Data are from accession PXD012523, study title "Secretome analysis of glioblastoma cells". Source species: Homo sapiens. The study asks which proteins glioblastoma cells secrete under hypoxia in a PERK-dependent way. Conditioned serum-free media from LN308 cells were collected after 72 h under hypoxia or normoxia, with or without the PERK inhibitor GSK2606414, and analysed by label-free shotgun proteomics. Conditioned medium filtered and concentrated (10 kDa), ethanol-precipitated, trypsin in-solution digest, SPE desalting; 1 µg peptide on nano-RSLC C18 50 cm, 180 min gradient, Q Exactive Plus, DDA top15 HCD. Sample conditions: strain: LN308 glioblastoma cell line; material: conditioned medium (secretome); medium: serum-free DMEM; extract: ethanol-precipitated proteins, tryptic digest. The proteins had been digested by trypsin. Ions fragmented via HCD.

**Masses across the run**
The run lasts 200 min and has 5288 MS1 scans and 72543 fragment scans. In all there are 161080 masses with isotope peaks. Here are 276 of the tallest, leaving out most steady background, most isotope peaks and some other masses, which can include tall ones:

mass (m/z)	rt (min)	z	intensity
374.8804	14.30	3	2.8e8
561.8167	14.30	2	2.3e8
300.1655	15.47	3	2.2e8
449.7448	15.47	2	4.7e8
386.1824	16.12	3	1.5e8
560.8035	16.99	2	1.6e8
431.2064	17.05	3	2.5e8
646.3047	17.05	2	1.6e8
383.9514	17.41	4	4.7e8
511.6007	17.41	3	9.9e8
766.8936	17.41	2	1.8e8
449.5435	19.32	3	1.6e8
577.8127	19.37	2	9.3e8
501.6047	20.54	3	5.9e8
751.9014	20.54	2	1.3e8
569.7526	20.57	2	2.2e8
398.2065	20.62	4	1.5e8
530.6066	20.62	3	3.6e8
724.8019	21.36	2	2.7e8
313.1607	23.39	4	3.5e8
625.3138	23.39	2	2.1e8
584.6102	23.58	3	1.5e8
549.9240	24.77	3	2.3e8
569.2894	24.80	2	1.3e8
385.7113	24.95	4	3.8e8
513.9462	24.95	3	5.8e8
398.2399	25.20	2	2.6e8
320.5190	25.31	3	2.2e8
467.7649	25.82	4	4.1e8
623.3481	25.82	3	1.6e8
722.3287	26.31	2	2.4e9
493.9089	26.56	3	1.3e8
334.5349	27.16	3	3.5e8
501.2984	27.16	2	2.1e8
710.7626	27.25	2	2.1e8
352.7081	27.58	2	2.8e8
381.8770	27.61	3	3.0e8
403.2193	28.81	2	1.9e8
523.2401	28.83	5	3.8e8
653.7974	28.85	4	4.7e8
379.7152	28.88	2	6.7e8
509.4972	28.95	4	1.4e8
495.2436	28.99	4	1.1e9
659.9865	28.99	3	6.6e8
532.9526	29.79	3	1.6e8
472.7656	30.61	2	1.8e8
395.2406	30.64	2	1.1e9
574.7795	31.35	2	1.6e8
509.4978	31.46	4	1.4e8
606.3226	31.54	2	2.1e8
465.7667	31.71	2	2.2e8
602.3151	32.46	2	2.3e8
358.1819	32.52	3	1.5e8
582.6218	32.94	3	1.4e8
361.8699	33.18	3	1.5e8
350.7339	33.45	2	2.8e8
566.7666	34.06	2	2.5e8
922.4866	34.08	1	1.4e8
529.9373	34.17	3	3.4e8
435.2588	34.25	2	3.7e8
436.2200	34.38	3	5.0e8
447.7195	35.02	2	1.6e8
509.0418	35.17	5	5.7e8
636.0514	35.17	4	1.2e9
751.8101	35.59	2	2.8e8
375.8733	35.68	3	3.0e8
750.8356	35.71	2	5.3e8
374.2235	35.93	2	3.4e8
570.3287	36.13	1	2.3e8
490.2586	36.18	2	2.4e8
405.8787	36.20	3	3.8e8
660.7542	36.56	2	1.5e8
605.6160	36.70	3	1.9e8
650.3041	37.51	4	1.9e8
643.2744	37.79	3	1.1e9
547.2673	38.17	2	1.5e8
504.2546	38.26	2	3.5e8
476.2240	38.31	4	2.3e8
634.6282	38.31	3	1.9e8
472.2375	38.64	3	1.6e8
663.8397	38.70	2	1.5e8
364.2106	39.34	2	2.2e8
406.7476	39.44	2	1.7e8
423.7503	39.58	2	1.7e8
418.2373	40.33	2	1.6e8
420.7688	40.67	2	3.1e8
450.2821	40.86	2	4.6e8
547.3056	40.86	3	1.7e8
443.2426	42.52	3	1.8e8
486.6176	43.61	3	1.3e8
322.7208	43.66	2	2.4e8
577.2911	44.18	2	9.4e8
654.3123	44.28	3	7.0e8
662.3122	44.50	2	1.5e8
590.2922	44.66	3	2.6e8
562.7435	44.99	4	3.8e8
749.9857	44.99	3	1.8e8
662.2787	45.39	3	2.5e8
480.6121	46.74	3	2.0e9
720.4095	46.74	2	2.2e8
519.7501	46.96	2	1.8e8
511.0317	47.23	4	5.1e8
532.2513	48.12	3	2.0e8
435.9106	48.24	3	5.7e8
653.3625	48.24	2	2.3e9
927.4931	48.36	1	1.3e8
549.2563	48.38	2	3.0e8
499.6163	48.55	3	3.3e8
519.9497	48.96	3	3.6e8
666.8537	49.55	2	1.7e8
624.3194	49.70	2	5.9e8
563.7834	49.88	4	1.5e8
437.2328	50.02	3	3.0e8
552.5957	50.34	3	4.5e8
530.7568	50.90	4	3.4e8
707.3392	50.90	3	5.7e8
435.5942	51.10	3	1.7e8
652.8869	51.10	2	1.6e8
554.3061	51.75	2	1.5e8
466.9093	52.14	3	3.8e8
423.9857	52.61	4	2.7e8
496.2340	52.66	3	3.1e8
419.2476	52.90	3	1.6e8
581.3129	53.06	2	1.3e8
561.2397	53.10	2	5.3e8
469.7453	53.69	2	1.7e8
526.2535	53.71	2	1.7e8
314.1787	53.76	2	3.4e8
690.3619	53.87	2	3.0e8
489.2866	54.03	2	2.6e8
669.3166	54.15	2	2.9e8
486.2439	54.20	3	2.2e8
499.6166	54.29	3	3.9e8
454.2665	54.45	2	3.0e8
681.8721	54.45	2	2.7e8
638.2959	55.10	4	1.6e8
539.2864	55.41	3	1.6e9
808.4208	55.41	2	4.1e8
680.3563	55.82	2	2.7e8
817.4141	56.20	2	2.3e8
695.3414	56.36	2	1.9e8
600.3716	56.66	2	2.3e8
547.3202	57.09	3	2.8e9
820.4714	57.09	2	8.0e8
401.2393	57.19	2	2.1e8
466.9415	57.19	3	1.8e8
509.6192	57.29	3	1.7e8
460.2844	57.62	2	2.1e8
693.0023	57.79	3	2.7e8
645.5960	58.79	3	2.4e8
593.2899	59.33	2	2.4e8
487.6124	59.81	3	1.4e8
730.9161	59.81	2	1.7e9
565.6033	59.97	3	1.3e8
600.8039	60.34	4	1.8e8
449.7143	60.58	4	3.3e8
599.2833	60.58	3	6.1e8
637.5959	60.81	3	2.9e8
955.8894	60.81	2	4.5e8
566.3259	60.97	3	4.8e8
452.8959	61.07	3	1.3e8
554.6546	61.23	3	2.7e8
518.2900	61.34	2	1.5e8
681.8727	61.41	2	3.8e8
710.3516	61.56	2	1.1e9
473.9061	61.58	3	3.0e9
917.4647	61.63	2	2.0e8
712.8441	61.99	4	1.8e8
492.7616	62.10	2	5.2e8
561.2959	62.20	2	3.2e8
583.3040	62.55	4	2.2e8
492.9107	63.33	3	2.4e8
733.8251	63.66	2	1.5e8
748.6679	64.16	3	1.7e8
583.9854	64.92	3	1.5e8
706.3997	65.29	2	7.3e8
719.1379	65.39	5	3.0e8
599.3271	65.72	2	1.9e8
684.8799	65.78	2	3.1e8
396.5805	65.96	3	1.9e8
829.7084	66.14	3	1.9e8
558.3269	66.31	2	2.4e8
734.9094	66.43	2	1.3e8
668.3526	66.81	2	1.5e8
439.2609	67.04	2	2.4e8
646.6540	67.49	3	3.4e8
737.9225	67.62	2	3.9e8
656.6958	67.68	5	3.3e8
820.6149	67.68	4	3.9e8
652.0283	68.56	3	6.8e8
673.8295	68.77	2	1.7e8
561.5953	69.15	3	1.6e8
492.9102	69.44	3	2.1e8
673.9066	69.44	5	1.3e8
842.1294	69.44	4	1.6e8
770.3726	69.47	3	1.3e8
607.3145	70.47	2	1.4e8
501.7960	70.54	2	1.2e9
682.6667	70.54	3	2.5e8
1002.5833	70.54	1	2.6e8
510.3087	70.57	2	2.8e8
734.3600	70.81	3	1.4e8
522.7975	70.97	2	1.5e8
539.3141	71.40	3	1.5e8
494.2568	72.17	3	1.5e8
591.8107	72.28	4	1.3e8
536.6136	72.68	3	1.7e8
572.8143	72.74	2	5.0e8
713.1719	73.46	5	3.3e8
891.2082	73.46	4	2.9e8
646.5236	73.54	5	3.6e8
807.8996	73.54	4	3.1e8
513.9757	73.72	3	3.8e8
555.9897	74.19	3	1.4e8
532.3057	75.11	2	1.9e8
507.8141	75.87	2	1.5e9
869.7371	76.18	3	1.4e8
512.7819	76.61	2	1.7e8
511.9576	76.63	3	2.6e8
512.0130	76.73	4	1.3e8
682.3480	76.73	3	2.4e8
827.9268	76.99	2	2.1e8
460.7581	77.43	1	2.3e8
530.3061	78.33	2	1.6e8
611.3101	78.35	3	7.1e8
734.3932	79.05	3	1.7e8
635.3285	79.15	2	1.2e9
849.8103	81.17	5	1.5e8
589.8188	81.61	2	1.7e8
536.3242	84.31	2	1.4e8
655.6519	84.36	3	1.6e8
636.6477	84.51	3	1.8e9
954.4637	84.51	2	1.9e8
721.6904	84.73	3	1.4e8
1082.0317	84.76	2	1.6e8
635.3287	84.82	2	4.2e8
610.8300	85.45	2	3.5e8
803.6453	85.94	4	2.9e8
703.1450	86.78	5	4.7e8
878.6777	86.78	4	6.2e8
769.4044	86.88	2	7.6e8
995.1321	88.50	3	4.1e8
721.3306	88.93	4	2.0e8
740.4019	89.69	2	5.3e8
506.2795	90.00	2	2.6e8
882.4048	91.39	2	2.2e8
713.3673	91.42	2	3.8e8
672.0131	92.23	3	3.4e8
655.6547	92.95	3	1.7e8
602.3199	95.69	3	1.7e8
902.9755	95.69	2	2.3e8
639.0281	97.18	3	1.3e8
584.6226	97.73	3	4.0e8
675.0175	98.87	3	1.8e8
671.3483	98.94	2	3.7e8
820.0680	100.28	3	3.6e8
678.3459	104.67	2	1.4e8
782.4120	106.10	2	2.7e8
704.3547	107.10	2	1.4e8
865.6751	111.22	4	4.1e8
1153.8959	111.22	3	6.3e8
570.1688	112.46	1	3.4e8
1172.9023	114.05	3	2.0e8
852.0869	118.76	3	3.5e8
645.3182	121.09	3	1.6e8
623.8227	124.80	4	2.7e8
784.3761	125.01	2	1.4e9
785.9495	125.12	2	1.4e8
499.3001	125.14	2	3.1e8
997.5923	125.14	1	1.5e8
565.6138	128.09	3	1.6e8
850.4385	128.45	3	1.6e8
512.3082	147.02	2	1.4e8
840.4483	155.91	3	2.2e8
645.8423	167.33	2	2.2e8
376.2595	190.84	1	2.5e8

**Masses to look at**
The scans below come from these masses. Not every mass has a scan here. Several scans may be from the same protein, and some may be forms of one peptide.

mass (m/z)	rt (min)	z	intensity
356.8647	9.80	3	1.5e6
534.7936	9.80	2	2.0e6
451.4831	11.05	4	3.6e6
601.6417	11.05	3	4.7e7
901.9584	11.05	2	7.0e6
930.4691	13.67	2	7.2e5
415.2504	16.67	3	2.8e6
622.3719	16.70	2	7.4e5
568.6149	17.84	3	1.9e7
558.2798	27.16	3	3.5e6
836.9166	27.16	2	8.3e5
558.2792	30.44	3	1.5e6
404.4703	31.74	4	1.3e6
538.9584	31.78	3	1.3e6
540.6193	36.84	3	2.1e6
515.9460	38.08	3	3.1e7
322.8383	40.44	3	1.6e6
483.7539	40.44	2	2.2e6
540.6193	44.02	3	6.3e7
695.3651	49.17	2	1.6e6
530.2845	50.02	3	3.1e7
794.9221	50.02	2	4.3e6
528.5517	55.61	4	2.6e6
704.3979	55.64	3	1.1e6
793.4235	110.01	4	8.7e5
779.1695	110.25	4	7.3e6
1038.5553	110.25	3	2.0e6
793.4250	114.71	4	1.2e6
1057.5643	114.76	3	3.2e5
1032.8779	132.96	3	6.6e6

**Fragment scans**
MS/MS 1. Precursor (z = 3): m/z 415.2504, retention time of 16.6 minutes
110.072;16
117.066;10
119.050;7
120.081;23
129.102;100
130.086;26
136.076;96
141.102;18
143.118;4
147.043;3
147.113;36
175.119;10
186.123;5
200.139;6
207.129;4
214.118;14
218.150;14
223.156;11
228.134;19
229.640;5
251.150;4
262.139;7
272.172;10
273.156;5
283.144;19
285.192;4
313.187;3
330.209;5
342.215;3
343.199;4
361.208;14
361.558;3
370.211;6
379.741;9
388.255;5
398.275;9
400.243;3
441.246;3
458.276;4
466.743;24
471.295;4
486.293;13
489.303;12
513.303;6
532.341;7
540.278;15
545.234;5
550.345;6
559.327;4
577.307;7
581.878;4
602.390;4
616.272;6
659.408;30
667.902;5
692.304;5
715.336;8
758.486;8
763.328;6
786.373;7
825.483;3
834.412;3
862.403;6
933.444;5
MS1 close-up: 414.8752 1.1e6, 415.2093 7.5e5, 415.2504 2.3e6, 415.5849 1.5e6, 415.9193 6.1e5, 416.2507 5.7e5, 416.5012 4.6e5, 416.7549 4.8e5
Candidate sequences:
  (cam)-SKGGVVGIKVDK | 85%
From: Fructose-bisphosphate aldolase A (ALDOA, P04075)
Labelled peaks:
117.066	a1
129.102	y1-H2O
130.086	y1-NH3
147.113	y1
214.118	GGV internal
262.139	y2
273.156	b2
313.187	GGVV internal
330.209	y6^2
342.215	KGGV internal
343.199	y3-H2O
361.208	y3
379.741	y7^2
398.275	VGIK internal
471.295	y4-H2O
486.293	y10^2
489.303	y4
550.345	y11^2
602.390	y5
659.408	y6

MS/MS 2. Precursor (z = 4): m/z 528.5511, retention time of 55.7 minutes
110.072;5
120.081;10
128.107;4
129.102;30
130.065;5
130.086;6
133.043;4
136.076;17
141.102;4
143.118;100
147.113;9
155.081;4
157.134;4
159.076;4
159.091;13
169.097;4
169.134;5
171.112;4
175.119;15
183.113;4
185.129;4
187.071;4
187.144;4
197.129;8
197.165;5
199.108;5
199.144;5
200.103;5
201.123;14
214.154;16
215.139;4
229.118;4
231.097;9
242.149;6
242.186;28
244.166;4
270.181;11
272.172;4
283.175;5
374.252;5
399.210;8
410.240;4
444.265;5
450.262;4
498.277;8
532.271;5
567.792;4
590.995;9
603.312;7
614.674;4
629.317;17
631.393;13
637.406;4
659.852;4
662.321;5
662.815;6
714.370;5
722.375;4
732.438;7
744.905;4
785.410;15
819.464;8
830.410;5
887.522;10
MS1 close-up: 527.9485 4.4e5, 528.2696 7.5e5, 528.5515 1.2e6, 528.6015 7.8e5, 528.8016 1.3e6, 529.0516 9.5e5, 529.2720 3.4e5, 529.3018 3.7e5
Candidate sequences:
  (cam)-IVAPGKGILAADESTGSIAKR | 90%
From: Fructose-bisphosphate aldolase A (ALDOA, P04075)
Labelled peaks:
141.102	AP-CO internal
143.118	a1
155.081	PG internal
157.134	LA-CO internal
159.076	TG internal
169.097	AP internal
171.112	b1
175.119	y1
183.113	SI-H2O internal
185.129	LA internal
187.071	AD internal
201.123	SI internal
242.186	a2
270.181	b2
283.175	PGK internal
374.252	y3
410.240	y8^2
532.271	y10^2
567.792	y11^2
590.995	y18^3
603.312	y12^2
614.674	y19^3
631.393	y6
659.852	y13^2
732.438	y7
744.905	y15^2
819.464	y8

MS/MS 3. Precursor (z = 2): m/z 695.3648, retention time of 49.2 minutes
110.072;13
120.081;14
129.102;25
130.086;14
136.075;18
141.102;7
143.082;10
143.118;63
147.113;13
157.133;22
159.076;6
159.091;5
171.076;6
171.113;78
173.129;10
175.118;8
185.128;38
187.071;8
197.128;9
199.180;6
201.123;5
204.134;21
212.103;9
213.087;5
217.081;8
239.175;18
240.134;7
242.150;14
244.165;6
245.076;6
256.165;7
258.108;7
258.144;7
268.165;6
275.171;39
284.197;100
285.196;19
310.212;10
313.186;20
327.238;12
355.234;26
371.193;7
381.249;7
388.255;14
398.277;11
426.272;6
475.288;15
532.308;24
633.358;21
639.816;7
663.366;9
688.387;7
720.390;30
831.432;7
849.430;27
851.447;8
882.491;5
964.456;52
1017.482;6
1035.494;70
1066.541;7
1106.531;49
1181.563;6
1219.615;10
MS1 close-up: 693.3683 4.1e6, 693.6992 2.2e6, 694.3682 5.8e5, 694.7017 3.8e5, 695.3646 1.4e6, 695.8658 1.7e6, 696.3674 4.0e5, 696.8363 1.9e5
Candidate sequences: no confident match

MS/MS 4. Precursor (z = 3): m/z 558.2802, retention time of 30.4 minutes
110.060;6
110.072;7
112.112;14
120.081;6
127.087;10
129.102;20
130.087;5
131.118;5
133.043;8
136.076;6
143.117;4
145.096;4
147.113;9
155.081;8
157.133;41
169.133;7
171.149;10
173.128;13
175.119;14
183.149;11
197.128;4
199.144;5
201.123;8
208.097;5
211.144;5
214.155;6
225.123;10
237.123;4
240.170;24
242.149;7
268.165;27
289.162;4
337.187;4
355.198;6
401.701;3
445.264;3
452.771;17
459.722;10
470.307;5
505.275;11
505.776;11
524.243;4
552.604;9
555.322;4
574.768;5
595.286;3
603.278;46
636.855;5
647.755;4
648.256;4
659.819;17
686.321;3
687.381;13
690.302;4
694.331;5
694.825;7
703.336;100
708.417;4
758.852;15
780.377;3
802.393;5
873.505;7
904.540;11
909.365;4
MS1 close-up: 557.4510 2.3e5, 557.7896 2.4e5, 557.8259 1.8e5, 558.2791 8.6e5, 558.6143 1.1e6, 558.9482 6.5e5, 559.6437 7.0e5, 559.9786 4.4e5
Candidate sequences:
  (+26)-LQSIGTENTEENRR | 80%
From: Fructose-bisphosphate aldolase A (ALDOA, P04075), if the peptide is right
Labelled peaks:
112.112	a1
173.128	SI-CO internal
175.119	y1
201.123	SI internal
240.170	a2
268.165	b2
337.187	b3-H2O
355.198	b3
445.264	y3
459.722	y7^2
524.243	y8^2
552.604	precursor-NH3^3
574.768	y9^2
603.278	y10^2
659.819	y11^2
686.321	y5-NH3
694.331	y12-H2O^2
694.825	y12-NH3^2
758.852	y13-NH3^2

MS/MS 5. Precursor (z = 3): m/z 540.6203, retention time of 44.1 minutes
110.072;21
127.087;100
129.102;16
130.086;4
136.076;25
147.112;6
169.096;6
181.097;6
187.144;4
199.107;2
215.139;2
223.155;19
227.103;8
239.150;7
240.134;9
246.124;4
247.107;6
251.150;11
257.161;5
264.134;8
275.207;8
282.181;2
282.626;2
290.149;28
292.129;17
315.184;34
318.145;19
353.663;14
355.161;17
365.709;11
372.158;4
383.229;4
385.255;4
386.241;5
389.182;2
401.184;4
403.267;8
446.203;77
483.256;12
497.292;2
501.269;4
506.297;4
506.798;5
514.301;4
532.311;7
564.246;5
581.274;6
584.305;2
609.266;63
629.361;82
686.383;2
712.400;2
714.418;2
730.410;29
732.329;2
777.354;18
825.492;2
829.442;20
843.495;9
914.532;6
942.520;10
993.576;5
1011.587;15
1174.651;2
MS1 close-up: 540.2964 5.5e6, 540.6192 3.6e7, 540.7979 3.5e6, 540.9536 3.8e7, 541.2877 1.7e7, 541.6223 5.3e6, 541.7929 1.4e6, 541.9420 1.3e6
Candidate sequences:
  (cam)-PYQYPALTPEQKK | 75%
From: Fructose-bisphosphate aldolase A (ALDOA, P04075), if the peptide is right
Labelled peaks:
127.087	a1
129.102	y1-H2O
130.086	y1-NH3
136.076	imm. Y
147.112	y1
169.096	PA internal
181.097	TP-H2O internal
187.144	LT-CO internal
199.107	TP internal
215.139	LT internal
227.103	PE internal
257.161	QK internal
264.134	YQ-CO internal
275.207	y2
282.181	PAL internal
290.149	a2
292.129	YQ internal
315.184	y5^2
318.145	b2
355.161	PEQ internal
365.709	y6^2
383.229	PALT internal
385.255	y3-H2O
386.241	y3-NH3
389.182	QYP internal
403.267	y3
446.203	b3
483.256	PEQK internal
497.292	y9-H2O^2
506.297	y9^2
506.798	y9^2 isotope
514.301	y4-H2O
532.311	y4
581.274	a4
609.266	b4
629.361	y5
712.400	y6-H2O
730.410	y6
777.354	b6
825.492	y7-H2O
843.495	y7
914.532	y8
993.576	y9-H2O
1011.587	y9
1174.651	y10

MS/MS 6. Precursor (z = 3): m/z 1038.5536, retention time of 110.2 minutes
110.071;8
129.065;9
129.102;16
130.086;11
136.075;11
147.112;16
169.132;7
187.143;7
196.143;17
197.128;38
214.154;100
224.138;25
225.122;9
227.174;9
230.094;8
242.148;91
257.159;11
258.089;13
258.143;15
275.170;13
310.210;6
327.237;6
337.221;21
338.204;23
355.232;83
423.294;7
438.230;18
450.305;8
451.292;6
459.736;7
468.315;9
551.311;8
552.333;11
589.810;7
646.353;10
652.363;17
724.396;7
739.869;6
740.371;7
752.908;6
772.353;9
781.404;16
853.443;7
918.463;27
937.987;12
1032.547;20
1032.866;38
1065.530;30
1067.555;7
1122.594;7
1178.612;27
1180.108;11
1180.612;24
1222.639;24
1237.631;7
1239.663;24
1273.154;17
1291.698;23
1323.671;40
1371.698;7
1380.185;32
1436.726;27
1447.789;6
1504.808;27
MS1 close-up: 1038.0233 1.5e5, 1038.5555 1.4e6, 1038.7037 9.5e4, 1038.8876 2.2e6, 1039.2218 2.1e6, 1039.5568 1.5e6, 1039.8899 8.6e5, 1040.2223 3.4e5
Candidate sequences:
  QLLLTADDRVNPC(cam)IGGVILFHETLYQK | 99%
From: Fructose-bisphosphate aldolase A (ALDOA, P04075)
Labelled peaks:
110.071	imm. H
129.102	y1-H2O
130.086	y1-NH3
136.075	imm. Y
147.112	y1
214.154	a2
224.138	b2-H2O
225.122	b2-NH3
227.174	LL internal
230.094	PC(cam)-CO internal
242.148	b2
257.159	y2-H2O
258.089	PC(cam) internal
258.143	y2-NH3
275.170	y2
327.237	a3
337.221	b3-H2O
338.204	b3-NH3
355.232	b3
438.230	y3
450.305	b4-H2O
451.292	b4-NH3
459.736	y7^2
468.315	b4
551.311	y4
552.333	b5-NH3
589.810	y9^2
646.353	y10^2
652.363	y5
724.396	y12^2
739.869	b13-H2O^2
740.371	b13-H2O^2 isotope
752.908	y13^2
781.404	y6
918.463	y7
937.987	y16^2
1032.547	precursor-H2O^3
1032.866	precursor-NH3^3
1065.530	y8
1122.594	y19^2
1178.612	y9
1180.108	y20^2
1180.612	y20^2 isotope
1222.639	b11-NH3
1237.631	y21^2
1239.663	b11
1291.698	y10
1323.671	y23^2
1371.698	y24-NH3^2
1447.789	y12
1504.808	y13

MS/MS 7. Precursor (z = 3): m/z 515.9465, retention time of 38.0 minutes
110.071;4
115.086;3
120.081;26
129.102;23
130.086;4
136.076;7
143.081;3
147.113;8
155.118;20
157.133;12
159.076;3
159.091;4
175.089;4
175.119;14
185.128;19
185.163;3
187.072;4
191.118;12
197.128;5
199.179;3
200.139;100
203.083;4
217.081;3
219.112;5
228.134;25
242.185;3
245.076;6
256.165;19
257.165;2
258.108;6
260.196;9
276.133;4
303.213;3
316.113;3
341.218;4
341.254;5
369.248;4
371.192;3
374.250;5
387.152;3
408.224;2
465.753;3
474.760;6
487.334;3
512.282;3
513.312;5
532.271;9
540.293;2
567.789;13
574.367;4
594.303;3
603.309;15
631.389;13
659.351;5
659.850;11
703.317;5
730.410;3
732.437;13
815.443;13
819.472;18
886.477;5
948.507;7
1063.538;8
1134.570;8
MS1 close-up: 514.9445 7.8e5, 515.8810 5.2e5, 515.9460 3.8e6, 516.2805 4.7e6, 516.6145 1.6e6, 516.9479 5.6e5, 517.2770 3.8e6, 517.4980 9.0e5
Against scan 2, this peptide measures about 565.36 Da lighter. Shared peaks include scan 2's y3, y6, y7, y8, y10^2, y11^2, y12^2 and y13^2.
Candidate sequences:
  (cam)-GILAADESTGSIAKR | 65%
From: Fructose-bisphosphate aldolase A (ALDOA, P04075), if the peptide is right
Labelled peaks:
115.086	AA-CO internal
143.081	AA internal
157.133	LA-CO internal
159.076	TG internal
175.119	y1
185.128	LA internal
187.072	AD internal
200.139	a2
217.081	ES internal
228.134	b2
245.076	DE internal
256.165	LAA internal
258.108	AAD internal
303.213	y2
316.113	ADE internal
341.218	b3
369.248	ILAA internal
371.192	LAAD internal
374.250	y3
387.152	AADE internal
465.753	y9-H2O^2
474.760	y9^2
487.334	y4
532.271	y10^2
567.789	y11^2
574.367	y5
594.303	y12-H2O^2
603.309	y12^2
631.389	y6
659.850	y13^2
732.437	y7
819.472	y8
948.507	y9
1063.538	y10
1134.570	y11

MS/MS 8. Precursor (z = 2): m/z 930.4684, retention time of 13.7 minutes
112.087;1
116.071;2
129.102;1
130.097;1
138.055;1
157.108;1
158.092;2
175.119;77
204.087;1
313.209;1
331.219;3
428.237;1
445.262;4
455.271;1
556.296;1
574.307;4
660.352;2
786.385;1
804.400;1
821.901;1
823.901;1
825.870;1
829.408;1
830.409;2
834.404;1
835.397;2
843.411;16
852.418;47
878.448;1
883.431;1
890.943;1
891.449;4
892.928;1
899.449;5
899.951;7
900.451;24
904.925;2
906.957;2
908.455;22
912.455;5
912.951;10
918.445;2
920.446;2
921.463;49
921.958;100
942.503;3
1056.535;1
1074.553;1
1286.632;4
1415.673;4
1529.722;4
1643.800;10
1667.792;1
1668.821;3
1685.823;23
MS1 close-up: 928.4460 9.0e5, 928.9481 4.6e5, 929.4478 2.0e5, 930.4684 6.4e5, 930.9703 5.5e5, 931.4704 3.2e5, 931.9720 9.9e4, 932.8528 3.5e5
Candidate sequences:
  (cam)-RLQSIGTENTEENRR | 55%
From: Fructose-bisphosphate aldolase A (ALDOA, P04075), if the peptide is right
Labelled peaks:
112.087	imm. R-NH3
157.108	y1-H2O
158.092	y1-NH3
175.119	y1
313.209	y2-H2O
331.219	y2
428.237	y3-NH3
445.262	y3
455.271	b3
556.296	y4-H2O
574.307	y4
786.385	y6-H2O
804.400	y6
823.901	y14^2
834.404	b14-H2O^2
843.411	b14^2
918.445	y7
921.463	precursor-H2O^2
921.958	precursor-NH3^2
942.503	b8
1056.535	b9
1286.632	b11
1415.673	b12
1529.722	b13
1667.792	b14-H2O
1668.821	b14-NH3
1685.823	b14

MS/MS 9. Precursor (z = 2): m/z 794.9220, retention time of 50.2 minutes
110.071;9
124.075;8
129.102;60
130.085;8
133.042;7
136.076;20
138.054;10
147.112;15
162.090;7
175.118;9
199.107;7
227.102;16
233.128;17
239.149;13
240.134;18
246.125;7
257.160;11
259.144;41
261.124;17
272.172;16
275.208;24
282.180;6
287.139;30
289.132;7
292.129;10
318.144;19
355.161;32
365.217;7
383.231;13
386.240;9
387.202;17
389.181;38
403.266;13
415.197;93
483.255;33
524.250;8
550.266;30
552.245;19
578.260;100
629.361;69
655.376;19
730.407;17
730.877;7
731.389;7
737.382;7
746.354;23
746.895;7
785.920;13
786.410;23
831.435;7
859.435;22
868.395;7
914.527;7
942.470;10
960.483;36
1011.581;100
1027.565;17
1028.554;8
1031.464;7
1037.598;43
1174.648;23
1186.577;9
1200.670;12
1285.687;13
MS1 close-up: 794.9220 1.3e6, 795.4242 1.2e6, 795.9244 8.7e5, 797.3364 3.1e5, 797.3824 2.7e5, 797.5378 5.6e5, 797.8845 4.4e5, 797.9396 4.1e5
Candidate sequences:
  (+26)-PYQYPALTPEQKK | 90%
From: Fructose-bisphosphate aldolase A (ALDOA, P04075)
Labelled peaks:
124.075	b1
129.102	y1-H2O
130.085	y1-NH3
136.076	imm. Y
147.112	y1
199.107	TP internal
227.102	PE internal
233.128	YP-CO internal
257.160	QK internal
259.144	a2
261.124	YP internal
275.208	y2
282.180	PAL internal
287.139	b2
292.129	YQ internal
355.161	PEQ internal
383.231	PALT internal
386.240	y3-NH3
387.202	a3
389.181	QYP internal
403.266	y3
415.197	b3
483.255	PEQK internal
550.266	a4
552.245	YQYP internal
578.260	b4
629.361	y5
730.407	y6
746.354	b6
785.920	precursor-H2O^2
786.410	precursor-NH3^2
831.435	a7
859.435	b7
914.527	y8
942.470	b8-H2O
960.483	b8
1011.581	y9
1174.648	y10
1186.577	b10
1285.687	y11-NH3

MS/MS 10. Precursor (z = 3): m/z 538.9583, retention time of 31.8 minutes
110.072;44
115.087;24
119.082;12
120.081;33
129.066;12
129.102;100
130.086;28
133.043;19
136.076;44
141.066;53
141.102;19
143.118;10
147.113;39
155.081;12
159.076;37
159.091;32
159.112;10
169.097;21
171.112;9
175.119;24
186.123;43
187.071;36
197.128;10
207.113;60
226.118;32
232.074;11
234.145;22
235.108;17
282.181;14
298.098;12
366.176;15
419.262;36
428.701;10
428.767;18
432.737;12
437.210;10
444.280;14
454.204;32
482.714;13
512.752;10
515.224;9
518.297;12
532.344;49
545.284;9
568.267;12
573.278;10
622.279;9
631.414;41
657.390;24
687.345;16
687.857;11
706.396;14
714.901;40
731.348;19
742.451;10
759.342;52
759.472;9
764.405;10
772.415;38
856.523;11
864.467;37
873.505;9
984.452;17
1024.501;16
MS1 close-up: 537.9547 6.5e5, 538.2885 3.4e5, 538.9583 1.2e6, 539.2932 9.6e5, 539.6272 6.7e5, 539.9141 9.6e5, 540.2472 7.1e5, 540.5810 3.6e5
Candidate sequences:
  ADDGRPFPQVIK(cam)SK | 90%
From: Fructose-bisphosphate aldolase A (ALDOA, P04075)
Labelled peaks:
120.081	imm. F
129.102	y1-H2O
130.086	y1-NH3
147.113	y1
159.076	a2
187.071	b2
234.145	y2
419.262	y3
428.701	b8^2
428.767	y7^2
515.224	b5
532.344	y4
631.414	y5
657.390	y11^2
714.901	y12^2
731.348	a7
742.451	y6-NH3
759.342	b7
759.472	y6
772.415	y13^2
856.523	y7
984.452	b9

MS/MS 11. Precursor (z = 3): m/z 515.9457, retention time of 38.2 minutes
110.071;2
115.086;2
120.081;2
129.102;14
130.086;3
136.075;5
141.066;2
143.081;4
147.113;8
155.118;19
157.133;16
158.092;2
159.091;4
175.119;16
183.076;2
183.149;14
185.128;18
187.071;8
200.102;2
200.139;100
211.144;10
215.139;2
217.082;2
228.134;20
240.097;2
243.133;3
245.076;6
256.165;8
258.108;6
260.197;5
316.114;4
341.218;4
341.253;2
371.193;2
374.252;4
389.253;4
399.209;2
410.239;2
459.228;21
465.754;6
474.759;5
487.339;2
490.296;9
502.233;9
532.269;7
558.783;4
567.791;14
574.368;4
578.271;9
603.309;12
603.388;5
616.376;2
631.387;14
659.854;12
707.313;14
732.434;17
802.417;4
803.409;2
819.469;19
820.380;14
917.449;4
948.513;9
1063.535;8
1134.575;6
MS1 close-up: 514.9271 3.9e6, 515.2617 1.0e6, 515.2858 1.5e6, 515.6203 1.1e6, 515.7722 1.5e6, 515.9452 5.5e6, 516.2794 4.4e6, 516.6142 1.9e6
Against scan 2, the neutral mass is about 565.36 Da lighter. Shared peaks include that scan's y6, y7, y8, y8^2, y10^2, y11^2, y12^2 and y13^2.
Candidate sequences:
  (cam)-GILAADESTGSIAKR | 65%
From: Fructose-bisphosphate aldolase A (ALDOA, P04075), if the peptide is right
Labelled peaks:
115.086	AA-CO internal
143.081	AA internal
157.133	LA-CO internal
158.092	y1-NH3
175.119	y1
185.128	LA internal
187.071	AD internal
200.139	a2
217.082	ES internal
228.134	b2
245.076	DE internal
256.165	LAA internal
258.108	AAD internal
316.114	ADE internal
341.218	b3
371.193	LAAD internal
374.252	y3
410.239	y8^2
465.754	y9-H2O^2
474.759	y9^2
487.339	y4
532.269	y10^2
558.783	y11-H2O^2
567.791	y11^2
574.368	y5
603.309	y12^2
631.387	y6
659.854	y13^2
732.434	y7
819.469	y8
948.513	y9
1063.535	y10
1134.575	y11

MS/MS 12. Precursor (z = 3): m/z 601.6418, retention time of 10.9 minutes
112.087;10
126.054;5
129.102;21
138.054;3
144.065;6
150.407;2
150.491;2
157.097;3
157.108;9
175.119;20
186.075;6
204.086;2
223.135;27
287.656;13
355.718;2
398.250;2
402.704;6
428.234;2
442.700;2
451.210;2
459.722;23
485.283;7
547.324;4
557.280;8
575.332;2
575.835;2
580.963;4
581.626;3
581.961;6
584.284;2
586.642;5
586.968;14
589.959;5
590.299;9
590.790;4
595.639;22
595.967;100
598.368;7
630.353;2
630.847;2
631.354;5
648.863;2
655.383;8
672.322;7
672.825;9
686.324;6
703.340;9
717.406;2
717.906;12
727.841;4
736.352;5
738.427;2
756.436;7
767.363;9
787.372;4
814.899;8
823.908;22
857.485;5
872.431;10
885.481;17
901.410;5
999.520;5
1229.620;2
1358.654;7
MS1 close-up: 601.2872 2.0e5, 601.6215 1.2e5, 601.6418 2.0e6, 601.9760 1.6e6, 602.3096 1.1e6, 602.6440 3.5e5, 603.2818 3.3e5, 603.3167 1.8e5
Candidate sequences:
  RLQSIGTENTEENRR | 99%
From: Fructose-bisphosphate aldolase A (ALDOA, P04075)
Labelled peaks:
112.087	imm. R-NH3
157.108	y1-H2O
175.119	y1
223.135	y3^2
287.656	y4^2
398.250	b3
402.704	y6^2
428.234	y3-NH3
451.210	y7-NH3^2
459.722	y7^2
485.283	b4
557.280	y4-NH3
595.639	precursor-H2O^3
595.967	precursor-NH3^3
598.368	b5
655.383	b6
686.324	y5-NH3
703.340	y5
727.841	b13-H2O^2
738.427	b7-H2O
756.436	b7
767.363	y13^2
787.372	y6-NH3
814.899	b14^2
823.908	y14^2
857.485	a8
885.481	b8
901.410	y7-NH3
999.520	b9
1229.620	b11
1358.654	b12

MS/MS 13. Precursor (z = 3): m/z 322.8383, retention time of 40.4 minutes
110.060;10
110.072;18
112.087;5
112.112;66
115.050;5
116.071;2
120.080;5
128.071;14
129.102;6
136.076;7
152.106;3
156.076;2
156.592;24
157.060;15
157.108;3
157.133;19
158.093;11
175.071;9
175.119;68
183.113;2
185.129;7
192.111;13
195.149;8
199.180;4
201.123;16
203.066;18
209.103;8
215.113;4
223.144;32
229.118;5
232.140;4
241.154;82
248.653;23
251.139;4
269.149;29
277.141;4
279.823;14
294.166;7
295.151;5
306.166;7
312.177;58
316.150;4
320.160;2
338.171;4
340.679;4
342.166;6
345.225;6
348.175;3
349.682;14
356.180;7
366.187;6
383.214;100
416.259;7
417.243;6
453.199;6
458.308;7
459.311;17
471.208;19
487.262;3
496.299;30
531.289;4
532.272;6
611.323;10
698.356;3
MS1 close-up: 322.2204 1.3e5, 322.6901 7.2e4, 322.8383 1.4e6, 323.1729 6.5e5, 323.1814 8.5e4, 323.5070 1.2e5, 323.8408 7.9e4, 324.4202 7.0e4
Candidate sequences:
  (+26)-ELSDIAHR | 85%
From: Fructose-bisphosphate aldolase A (ALDOA, P04075)
Labelled peaks:
110.072	imm. H
112.087	imm. R-NH3
128.071	a1
156.592	y2^2
157.108	y1-H2O
157.133	IA-CO internal
158.093	y1-NH3
175.071	SD-CO internal
175.119	y1
183.113	LS-H2O internal
185.129	IA internal
192.111	y3^2
201.123	LS internal
203.066	SD internal
209.103	AH internal
229.118	DI internal
241.154	a2
248.653	y4^2
251.139	b2-H2O
269.149	b2
294.166	y2-H2O
295.151	y2-NH3
306.166	y5^2
312.177	y2
316.150	LSD internal
338.171	b3-H2O
340.679	y6-H2O^2
349.682	y6^2
356.180	b3
366.187	y3-NH3
383.214	y3
453.199	b4-H2O
471.208	b4
496.299	y4
611.323	y5
698.356	y6

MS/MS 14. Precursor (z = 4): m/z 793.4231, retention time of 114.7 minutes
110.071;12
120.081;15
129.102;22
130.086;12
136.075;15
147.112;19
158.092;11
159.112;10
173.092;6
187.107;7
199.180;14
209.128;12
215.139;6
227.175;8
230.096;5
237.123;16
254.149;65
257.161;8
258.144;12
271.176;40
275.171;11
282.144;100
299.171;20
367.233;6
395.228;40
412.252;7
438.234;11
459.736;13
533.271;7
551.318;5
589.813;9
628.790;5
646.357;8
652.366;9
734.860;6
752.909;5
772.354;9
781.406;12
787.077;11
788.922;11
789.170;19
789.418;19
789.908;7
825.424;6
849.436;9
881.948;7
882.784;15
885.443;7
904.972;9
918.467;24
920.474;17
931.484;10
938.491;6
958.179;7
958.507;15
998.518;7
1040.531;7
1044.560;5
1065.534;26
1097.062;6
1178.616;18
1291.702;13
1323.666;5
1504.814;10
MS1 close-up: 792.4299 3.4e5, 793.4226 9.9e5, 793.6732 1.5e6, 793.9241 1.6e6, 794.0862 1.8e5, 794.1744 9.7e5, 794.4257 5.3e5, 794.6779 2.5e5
Against scan 6, the neutral mass is about 57.02 Da heavier. Recurring here: scan 6's y8, y9, y9^2, y10, y10^2, y13, y13^2 and y23^2. Shifted by that mass: that scan's b2 to 299.171, b3 to 412.252.
Candidate sequences:
  (cam)-QLLLTADDRVNPC(cam)IGGVILFHETLYQK | 65%
From: Fructose-bisphosphate aldolase A (ALDOA, P04075), if the peptide is right
Labelled peaks:
110.071	imm. H
120.081	imm. F
129.102	y1-H2O
130.086	y1-NH3
136.075	imm. Y
147.112	y1
158.092	a1
173.092	TA internal
199.180	LL-CO internal
215.139	LT internal
227.175	LL internal
257.161	y2-H2O
258.144	y2-NH3
271.176	a2
275.171	y2
282.144	b2-NH3
299.171	b2
395.228	b3-NH3
412.252	b3
438.234	y3
459.736	y7^2
533.271	y8^2
551.318	y4
589.813	y9^2
646.357	y10^2
652.366	y5
752.909	y13^2
781.406	y6
787.077	y20^3
788.922	precursor-H2O^4
789.170	precursor-NH3^4
789.418	precursor-NH3^4 isotope
825.424	y21^3
881.948	b16-H2O^2
882.784	y23^3
918.467	y7
920.474	y24^3
931.484	b17-H2O^2
958.179	y25^3
958.507	y25^3 isotope
1065.534	y8
1178.616	y9
1291.702	y10
1323.666	y23^2
1504.814	y13

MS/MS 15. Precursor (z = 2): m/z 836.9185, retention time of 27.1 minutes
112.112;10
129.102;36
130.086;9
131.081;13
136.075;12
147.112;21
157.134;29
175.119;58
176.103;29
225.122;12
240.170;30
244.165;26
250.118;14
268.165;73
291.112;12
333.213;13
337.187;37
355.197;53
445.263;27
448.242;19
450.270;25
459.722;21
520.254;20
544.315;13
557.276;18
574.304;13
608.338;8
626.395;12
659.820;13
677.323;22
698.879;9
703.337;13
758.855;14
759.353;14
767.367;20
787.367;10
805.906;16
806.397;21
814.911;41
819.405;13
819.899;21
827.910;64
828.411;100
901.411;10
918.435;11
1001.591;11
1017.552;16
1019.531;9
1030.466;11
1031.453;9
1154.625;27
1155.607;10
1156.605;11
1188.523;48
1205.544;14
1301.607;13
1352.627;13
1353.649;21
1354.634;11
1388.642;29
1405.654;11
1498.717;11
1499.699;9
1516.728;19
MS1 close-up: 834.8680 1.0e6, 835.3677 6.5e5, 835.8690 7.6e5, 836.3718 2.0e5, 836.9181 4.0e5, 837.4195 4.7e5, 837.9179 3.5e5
Against scan 12, this peptide measures about 130.08 Da lighter. The peaks in common include that scan's y1, y7^2 and y13^2. Moved by the same mass: that scan's b3 to 268.165 (b2 here), b4 to 355.197 (b3 here).
Candidate sequences:
  (+26)-LQSIGTENTEENRR | 90%
From: Fructose-bisphosphate aldolase A (ALDOA, P04075)
Labelled peaks:
112.112	a1
175.119	y1
240.170	a2
268.165	b2
337.187	b3-H2O
355.197	b3
445.263	y3
450.270	b4-H2O
459.722	y7^2
557.276	y4-NH3
574.304	y4
608.338	b6-H2O
659.820	y11^2
758.855	y13-NH3^2
759.353	y13-NH3^2 isotope
767.367	y13^2
787.367	y6-NH3
827.910	precursor-H2O^2
828.411	precursor-NH3^2
901.411	y7-NH3
918.435	y7
1030.466	y8-NH3
1188.523	y10-NH3
1205.544	y10
1301.607	y11-NH3
1388.642	y12-NH3
1405.654	y12
1498.717	b13

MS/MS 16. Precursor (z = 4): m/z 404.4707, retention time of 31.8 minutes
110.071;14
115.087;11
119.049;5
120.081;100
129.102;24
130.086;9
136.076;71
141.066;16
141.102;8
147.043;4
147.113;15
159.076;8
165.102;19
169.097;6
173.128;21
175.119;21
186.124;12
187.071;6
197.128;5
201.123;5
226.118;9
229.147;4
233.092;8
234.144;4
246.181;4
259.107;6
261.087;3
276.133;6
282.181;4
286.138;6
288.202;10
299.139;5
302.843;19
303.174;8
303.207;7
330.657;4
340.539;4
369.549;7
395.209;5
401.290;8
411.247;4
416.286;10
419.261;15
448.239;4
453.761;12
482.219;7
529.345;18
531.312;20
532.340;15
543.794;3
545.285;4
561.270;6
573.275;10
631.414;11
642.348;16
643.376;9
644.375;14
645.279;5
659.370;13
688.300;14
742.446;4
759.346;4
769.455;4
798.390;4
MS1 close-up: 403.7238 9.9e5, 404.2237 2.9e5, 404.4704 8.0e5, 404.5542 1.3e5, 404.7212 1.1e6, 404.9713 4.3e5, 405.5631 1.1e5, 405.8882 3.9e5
Same neutral mass as scan 10, in a different charge state and at about the same time. The peaks in common include scan 10's b2, b7, y1, y2, y3, y4 and y5.
Candidate sequences:
  ADDGRPFPQVIK(cam)SK | 75%
From: Fructose-bisphosphate aldolase A (ALDOA, P04075), if the peptide is right
Labelled peaks:
120.081	imm. F
129.102	y1-H2O
130.086	y1-NH3
147.113	y1
159.076	a2
187.071	b2
234.144	y2
419.261	y3
532.340	y4
631.414	y5
742.446	y6-NH3
759.346	b7

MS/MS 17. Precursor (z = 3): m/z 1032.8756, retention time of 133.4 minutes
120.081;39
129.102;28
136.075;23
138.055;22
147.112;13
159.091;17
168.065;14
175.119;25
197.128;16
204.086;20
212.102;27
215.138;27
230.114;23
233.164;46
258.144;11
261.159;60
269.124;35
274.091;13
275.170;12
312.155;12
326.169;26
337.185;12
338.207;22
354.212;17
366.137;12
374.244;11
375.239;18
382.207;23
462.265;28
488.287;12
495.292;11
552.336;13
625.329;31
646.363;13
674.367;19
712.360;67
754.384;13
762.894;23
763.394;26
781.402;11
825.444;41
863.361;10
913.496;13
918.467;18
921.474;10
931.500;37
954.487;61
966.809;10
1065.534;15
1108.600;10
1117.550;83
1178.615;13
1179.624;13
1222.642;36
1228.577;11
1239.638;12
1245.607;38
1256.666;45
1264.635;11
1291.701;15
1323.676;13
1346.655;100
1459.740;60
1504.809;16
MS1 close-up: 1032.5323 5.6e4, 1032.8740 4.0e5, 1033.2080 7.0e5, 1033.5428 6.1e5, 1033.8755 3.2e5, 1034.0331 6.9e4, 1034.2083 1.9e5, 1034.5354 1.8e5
Candidate sequences:
  IFLNWKEPLDPNGIITQYEISYSSIR | 90%
Labelled peaks:
120.081	imm. F
136.075	imm. Y
159.091	imm. W
175.119	y1
197.128	IT-H2O internal
212.102	PN internal
215.138	IT internal
230.114	TQ internal
233.164	a2
258.144	KE internal
261.159	b2
269.124	PNG internal
326.169	PLD internal
374.244	b3
382.207	PNGI internal
462.265	y4
488.287	b4
495.292	PNGII internal
625.329	y5
674.367	b5
712.360	y6
754.384	b13-NH3^2
762.894	b13^2
763.394	b13^2 isotope
825.444	y7
913.496	b7-H2O
931.500	b7
954.487	y8
1117.550	y9
1228.577	y10-NH3
1239.638	b10-NH3
1245.607	y10
1256.666	b10
1346.655	y11
1459.740	y12

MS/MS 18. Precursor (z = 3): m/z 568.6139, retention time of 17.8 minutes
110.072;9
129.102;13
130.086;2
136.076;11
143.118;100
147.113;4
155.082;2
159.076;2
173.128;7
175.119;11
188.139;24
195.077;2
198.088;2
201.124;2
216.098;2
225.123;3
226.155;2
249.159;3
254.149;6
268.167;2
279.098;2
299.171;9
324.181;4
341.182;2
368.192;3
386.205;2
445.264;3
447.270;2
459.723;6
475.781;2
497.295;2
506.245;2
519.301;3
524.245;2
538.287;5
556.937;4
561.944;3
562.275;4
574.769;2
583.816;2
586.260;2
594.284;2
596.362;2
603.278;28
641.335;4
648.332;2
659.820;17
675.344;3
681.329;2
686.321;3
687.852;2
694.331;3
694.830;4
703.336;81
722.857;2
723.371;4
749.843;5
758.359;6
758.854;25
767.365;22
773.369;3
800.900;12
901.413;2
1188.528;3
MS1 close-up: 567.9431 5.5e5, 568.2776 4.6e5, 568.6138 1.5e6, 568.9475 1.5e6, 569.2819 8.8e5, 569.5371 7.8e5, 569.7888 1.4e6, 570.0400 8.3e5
Candidate sequences: none found

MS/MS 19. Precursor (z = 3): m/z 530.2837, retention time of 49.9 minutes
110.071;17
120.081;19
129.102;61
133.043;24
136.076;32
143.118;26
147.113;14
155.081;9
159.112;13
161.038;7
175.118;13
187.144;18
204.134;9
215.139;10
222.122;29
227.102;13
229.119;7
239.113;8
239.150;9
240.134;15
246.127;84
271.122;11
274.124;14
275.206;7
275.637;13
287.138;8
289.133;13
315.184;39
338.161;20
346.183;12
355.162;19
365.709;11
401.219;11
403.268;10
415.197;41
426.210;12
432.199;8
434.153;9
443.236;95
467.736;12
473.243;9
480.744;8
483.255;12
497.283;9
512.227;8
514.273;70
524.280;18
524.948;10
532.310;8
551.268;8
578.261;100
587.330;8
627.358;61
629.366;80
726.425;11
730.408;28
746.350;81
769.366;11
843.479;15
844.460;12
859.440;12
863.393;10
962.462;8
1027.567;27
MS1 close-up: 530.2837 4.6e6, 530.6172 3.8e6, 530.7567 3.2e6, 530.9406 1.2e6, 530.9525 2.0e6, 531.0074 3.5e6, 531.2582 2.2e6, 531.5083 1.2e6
The same neutral mass as scan 9, at another charge and at about the same time. Shared peaks include that scan's b4, b6, b7, y1, y2, y3, y5 and y6.
Candidate sequences:
  (+26)-PYQYPALTPEQKK | 90%
From: Fructose-bisphosphate aldolase A (ALDOA, P04075)
Labelled peaks:
129.102	y1-H2O
136.076	imm. Y
147.113	y1
275.206	y2
287.138	b2
315.184	y5^2
355.162	PEQ internal
365.709	y6^2
403.268	y3
415.197	b3
483.255	PEQK internal
524.280	precursor-H2O^3
532.310	y4
578.261	b4
629.366	y5
730.408	y6
746.350	b6
859.440	b7

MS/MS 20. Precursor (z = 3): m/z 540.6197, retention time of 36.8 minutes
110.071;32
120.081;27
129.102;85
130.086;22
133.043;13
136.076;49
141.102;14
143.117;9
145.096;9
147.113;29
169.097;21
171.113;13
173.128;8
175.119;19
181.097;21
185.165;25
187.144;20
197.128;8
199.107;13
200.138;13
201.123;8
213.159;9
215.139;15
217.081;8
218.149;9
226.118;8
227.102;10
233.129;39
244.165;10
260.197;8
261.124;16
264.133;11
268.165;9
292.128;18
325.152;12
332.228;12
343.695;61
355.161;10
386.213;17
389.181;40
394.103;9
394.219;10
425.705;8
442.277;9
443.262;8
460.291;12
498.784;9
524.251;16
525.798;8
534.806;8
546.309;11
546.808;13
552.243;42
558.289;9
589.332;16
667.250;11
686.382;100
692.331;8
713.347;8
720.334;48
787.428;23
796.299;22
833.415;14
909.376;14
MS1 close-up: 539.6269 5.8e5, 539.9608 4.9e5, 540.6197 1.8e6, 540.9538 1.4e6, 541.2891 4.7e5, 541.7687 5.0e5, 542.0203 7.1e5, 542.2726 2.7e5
Candidate sequences:
  PYQYPALTPEQK(cam)K | 90%
From: Fructose-bisphosphate aldolase A (ALDOA, P04075)
Labelled peaks:
129.102	y1-H2O
130.086	y1-NH3
136.076	imm. Y
141.102	PA-CO internal
147.113	y1
169.097	PA internal
171.113	TP-CO internal
181.097	TP-H2O internal
187.144	LT-CO internal
197.128	LT-H2O internal
199.107	TP internal
215.139	LT internal
227.102	PE internal
233.129	a2
261.124	b2
264.133	YQ-CO internal
292.128	YQ internal
332.228	y2
343.695	y5^2
355.161	PEQ internal
389.181	b3
394.219	y6^2
442.277	y3-H2O
443.262	y3-NH3
460.291	y3
524.251	a4
525.798	y9-H2O^2
534.806	y9^2
552.243	b4
589.332	y4
686.382	y5
720.334	b6
787.428	y6
833.415	b7

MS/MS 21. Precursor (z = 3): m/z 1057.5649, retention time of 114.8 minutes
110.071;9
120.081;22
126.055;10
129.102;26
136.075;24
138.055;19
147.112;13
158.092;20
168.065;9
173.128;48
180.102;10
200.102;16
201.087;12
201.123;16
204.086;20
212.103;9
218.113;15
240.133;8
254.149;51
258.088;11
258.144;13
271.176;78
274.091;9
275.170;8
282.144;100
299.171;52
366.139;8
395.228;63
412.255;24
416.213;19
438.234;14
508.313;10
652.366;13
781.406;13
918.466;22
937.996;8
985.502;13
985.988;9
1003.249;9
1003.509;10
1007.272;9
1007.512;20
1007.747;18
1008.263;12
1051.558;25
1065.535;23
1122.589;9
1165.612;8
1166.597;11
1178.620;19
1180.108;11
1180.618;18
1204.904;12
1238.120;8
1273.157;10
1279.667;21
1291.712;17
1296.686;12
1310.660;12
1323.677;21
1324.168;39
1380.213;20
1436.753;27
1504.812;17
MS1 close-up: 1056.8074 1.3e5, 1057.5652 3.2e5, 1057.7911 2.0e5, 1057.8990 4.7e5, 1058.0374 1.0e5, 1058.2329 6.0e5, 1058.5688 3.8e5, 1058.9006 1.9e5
Candidate sequences: unknown

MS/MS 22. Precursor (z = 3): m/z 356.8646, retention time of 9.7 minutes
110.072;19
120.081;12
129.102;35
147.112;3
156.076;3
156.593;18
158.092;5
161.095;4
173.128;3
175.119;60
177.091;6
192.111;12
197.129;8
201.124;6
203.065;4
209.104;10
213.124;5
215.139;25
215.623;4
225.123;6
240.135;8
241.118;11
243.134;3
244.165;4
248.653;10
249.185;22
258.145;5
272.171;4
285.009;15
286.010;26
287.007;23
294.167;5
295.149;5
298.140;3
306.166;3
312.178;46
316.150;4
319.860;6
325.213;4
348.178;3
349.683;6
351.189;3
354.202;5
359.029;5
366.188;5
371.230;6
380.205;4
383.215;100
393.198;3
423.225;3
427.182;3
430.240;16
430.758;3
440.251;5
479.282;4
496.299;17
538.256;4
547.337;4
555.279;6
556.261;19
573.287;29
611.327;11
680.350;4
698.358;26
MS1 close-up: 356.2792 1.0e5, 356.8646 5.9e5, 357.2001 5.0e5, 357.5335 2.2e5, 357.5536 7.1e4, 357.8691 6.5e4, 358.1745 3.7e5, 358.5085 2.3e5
Relative to scan 13, this peptide measures about 102.08 Da heavier. The peaks in common include scan 13's y3, y3^2, y4, y4^2, y5, y5^2, y6 and y6^2. Moved by the same mass: that scan's b2 to 371.230 (b3 here), b4 to 573.287 (b5 here).
Candidate sequences:
  KELSDIAHR | 99%
From: Fructose-bisphosphate aldolase A (ALDOA, P04075)
Labelled peaks:
110.072	imm. H
156.593	y2^2
158.092	y1-NH3
173.128	LS-CO internal
175.119	y1
192.111	y3^2
201.124	LS internal
203.065	SD internal
209.104	AH internal
215.139	EL-CO internal
225.123	EL-H2O internal
240.135	b2-H2O
241.118	b2-NH3
243.134	EL internal
248.653	y4^2
258.145	b2
294.167	y2-H2O
295.149	y2-NH3
298.140	LSD-H2O internal
306.166	y5^2
312.178	y2
316.150	LSD internal
349.683	y6^2
351.189	precursor-NH3^3
354.202	b3-NH3
366.188	y3-NH3
371.230	b3
383.215	y3
440.251	b4-H2O
496.299	y4
555.279	b5-H2O
556.261	b5-NH3
573.287	b5
611.327	y5
680.350	y6-H2O
698.358	y6

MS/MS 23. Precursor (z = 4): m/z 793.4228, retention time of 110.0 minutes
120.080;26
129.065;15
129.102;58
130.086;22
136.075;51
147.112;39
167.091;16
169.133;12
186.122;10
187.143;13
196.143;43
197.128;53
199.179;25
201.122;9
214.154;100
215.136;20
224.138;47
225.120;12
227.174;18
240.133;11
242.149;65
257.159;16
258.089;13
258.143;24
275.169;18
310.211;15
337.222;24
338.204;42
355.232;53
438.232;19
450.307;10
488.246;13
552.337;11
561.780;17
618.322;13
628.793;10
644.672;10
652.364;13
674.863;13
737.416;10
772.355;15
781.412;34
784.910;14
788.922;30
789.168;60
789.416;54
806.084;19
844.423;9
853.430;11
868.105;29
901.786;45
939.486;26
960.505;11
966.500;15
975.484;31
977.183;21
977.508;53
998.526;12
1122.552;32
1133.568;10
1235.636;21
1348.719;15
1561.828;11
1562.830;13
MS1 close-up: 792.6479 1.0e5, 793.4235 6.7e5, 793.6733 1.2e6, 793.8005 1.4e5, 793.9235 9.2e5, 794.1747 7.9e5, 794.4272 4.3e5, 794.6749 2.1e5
Compared with scan 6, this peptide measures about 57.02 Da heavier. The peaks in common include that scan's b2, b3, y1, y2, y3, y5 and y6. Moved by the same mass, divided by the ion's charge: scan 6's y7 to 975.484, y7^2 to 488.246, y8 to 1122.552, y9 to 1235.636, y9^2 to 618.322.
Candidate sequences:
  QLLLTADDRVNPC(cam)IGGVILFH(cam)ETLYQK | 65%
  QLLLTADDRVNPC(cam)IGGVILFHE(cam)TLYQK | 5%
The site of the modification is ambiguous.
From: Fructose-bisphosphate aldolase A (ALDOA, P04075), if the peptide is right
Labelled peaks (best match):
120.080	imm. F
129.102	y1-H2O
130.086	y1-NH3
136.075	imm. Y
147.112	y1
187.143	LT-CO internal
197.128	LT-H2O internal
199.179	LL-CO internal
214.154	a2
215.136	LT internal
224.138	b2-H2O
225.120	b2-NH3
227.174	LL internal
242.149	b2
257.159	y2-H2O
258.089	PC(cam) internal
258.143	y2-NH3
275.169	y2
337.222	b3-H2O
338.204	b3-NH3
355.232	b3
438.232	y3
450.307	b4-H2O
488.246	y7^2
552.337	b5-NH3
561.780	y8^2
618.322	y9^2
644.672	y16^3
652.364	y5
674.863	y10^2
737.416	b7-H2O
781.412	y6
788.922	precursor-H2O^4
789.168	precursor-NH3^4
789.416	precursor-NH3^4 isotope
806.084	y20^3
844.423	y21^3
853.430	b8-NH3
868.105	y22^3
901.786	y23^3
939.486	y24^3
966.500	y16^2
975.484	y7
977.183	y25^3
1122.552	y8
1235.636	y9
1348.719	y10
1561.828	y13
1562.830	y13 isotope

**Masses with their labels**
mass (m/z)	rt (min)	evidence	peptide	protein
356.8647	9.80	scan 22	KELSDIAHR	ALDOA
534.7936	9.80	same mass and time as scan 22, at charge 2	KELSDIAHR	ALDOA
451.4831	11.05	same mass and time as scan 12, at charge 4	RLQSIGTENTEENRR	ALDOA
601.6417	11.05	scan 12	RLQSIGTENTEENRR	ALDOA
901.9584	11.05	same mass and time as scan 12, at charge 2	RLQSIGTENTEENRR	ALDOA
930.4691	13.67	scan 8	(cam)-RLQSIGTENTEENRR (uncertain)	ALDOA, if the peptide is right
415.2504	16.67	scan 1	(cam)-SKGGVVGIKVDK	ALDOA
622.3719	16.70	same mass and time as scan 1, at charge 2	(cam)-SKGGVVGIKVDK	ALDOA
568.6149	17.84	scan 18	unassigned	-
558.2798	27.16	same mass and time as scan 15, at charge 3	(+26)-LQSIGTENTEENRR	ALDOA
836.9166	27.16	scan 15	(+26)-LQSIGTENTEENRR	ALDOA
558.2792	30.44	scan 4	(+26)-LQSIGTENTEENRR (uncertain)	ALDOA, if the peptide is right
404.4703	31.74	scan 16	ADDGRPFPQVIK(cam)SK (uncertain)	ALDOA, if the peptide is right
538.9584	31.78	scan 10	ADDGRPFPQVIK(cam)SK	ALDOA
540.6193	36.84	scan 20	PYQYPALTPEQK(cam)K	ALDOA
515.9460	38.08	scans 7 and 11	(cam)-GILAADESTGSIAKR (uncertain)	ALDOA, if the peptide is right
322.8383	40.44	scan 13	(+26)-ELSDIAHR	ALDOA
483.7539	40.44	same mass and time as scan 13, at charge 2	(+26)-ELSDIAHR	ALDOA
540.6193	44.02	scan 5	(cam)-PYQYPALTPEQKK (uncertain)	ALDOA, if the peptide is right
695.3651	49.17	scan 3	unassigned	-
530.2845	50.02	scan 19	(+26)-PYQYPALTPEQKK	ALDOA
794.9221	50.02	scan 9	(+26)-PYQYPALTPEQKK	ALDOA
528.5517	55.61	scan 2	(cam)-IVAPGKGILAADESTGSIAKR	ALDOA
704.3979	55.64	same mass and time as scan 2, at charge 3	(cam)-IVAPGKGILAADESTGSIAKR	ALDOA
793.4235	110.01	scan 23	QLLLTADDRVNPC(cam)IGGVILFH(cam)ETLYQK (uncertain)	ALDOA, if the peptide is right
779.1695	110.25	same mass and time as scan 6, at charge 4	QLLLTADDRVNPC(cam)IGGVILFHETLYQK	ALDOA
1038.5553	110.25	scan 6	QLLLTADDRVNPC(cam)IGGVILFHETLYQK	ALDOA
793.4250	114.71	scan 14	(cam)-QLLLTADDRVNPC(cam)IGGVILFHETLYQK (uncertain)	ALDOA, if the peptide is right
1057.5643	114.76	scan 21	unassigned	-
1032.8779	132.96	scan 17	IFLNWKEPLDPNGIITQYEISYSSIR	-

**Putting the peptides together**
- Scans 1, 2, 6, 9, 10, 12, 13, 15, 19, 20 and 22: 9 peptides of Fructose-bisphosphate aldolase A (ALDOA, P04075). These scans cover residues 2-57 and 61-111 of its 364 residues. Scans 4, 5, 7, 8, 11, 14, 16 and 23 may belong here too.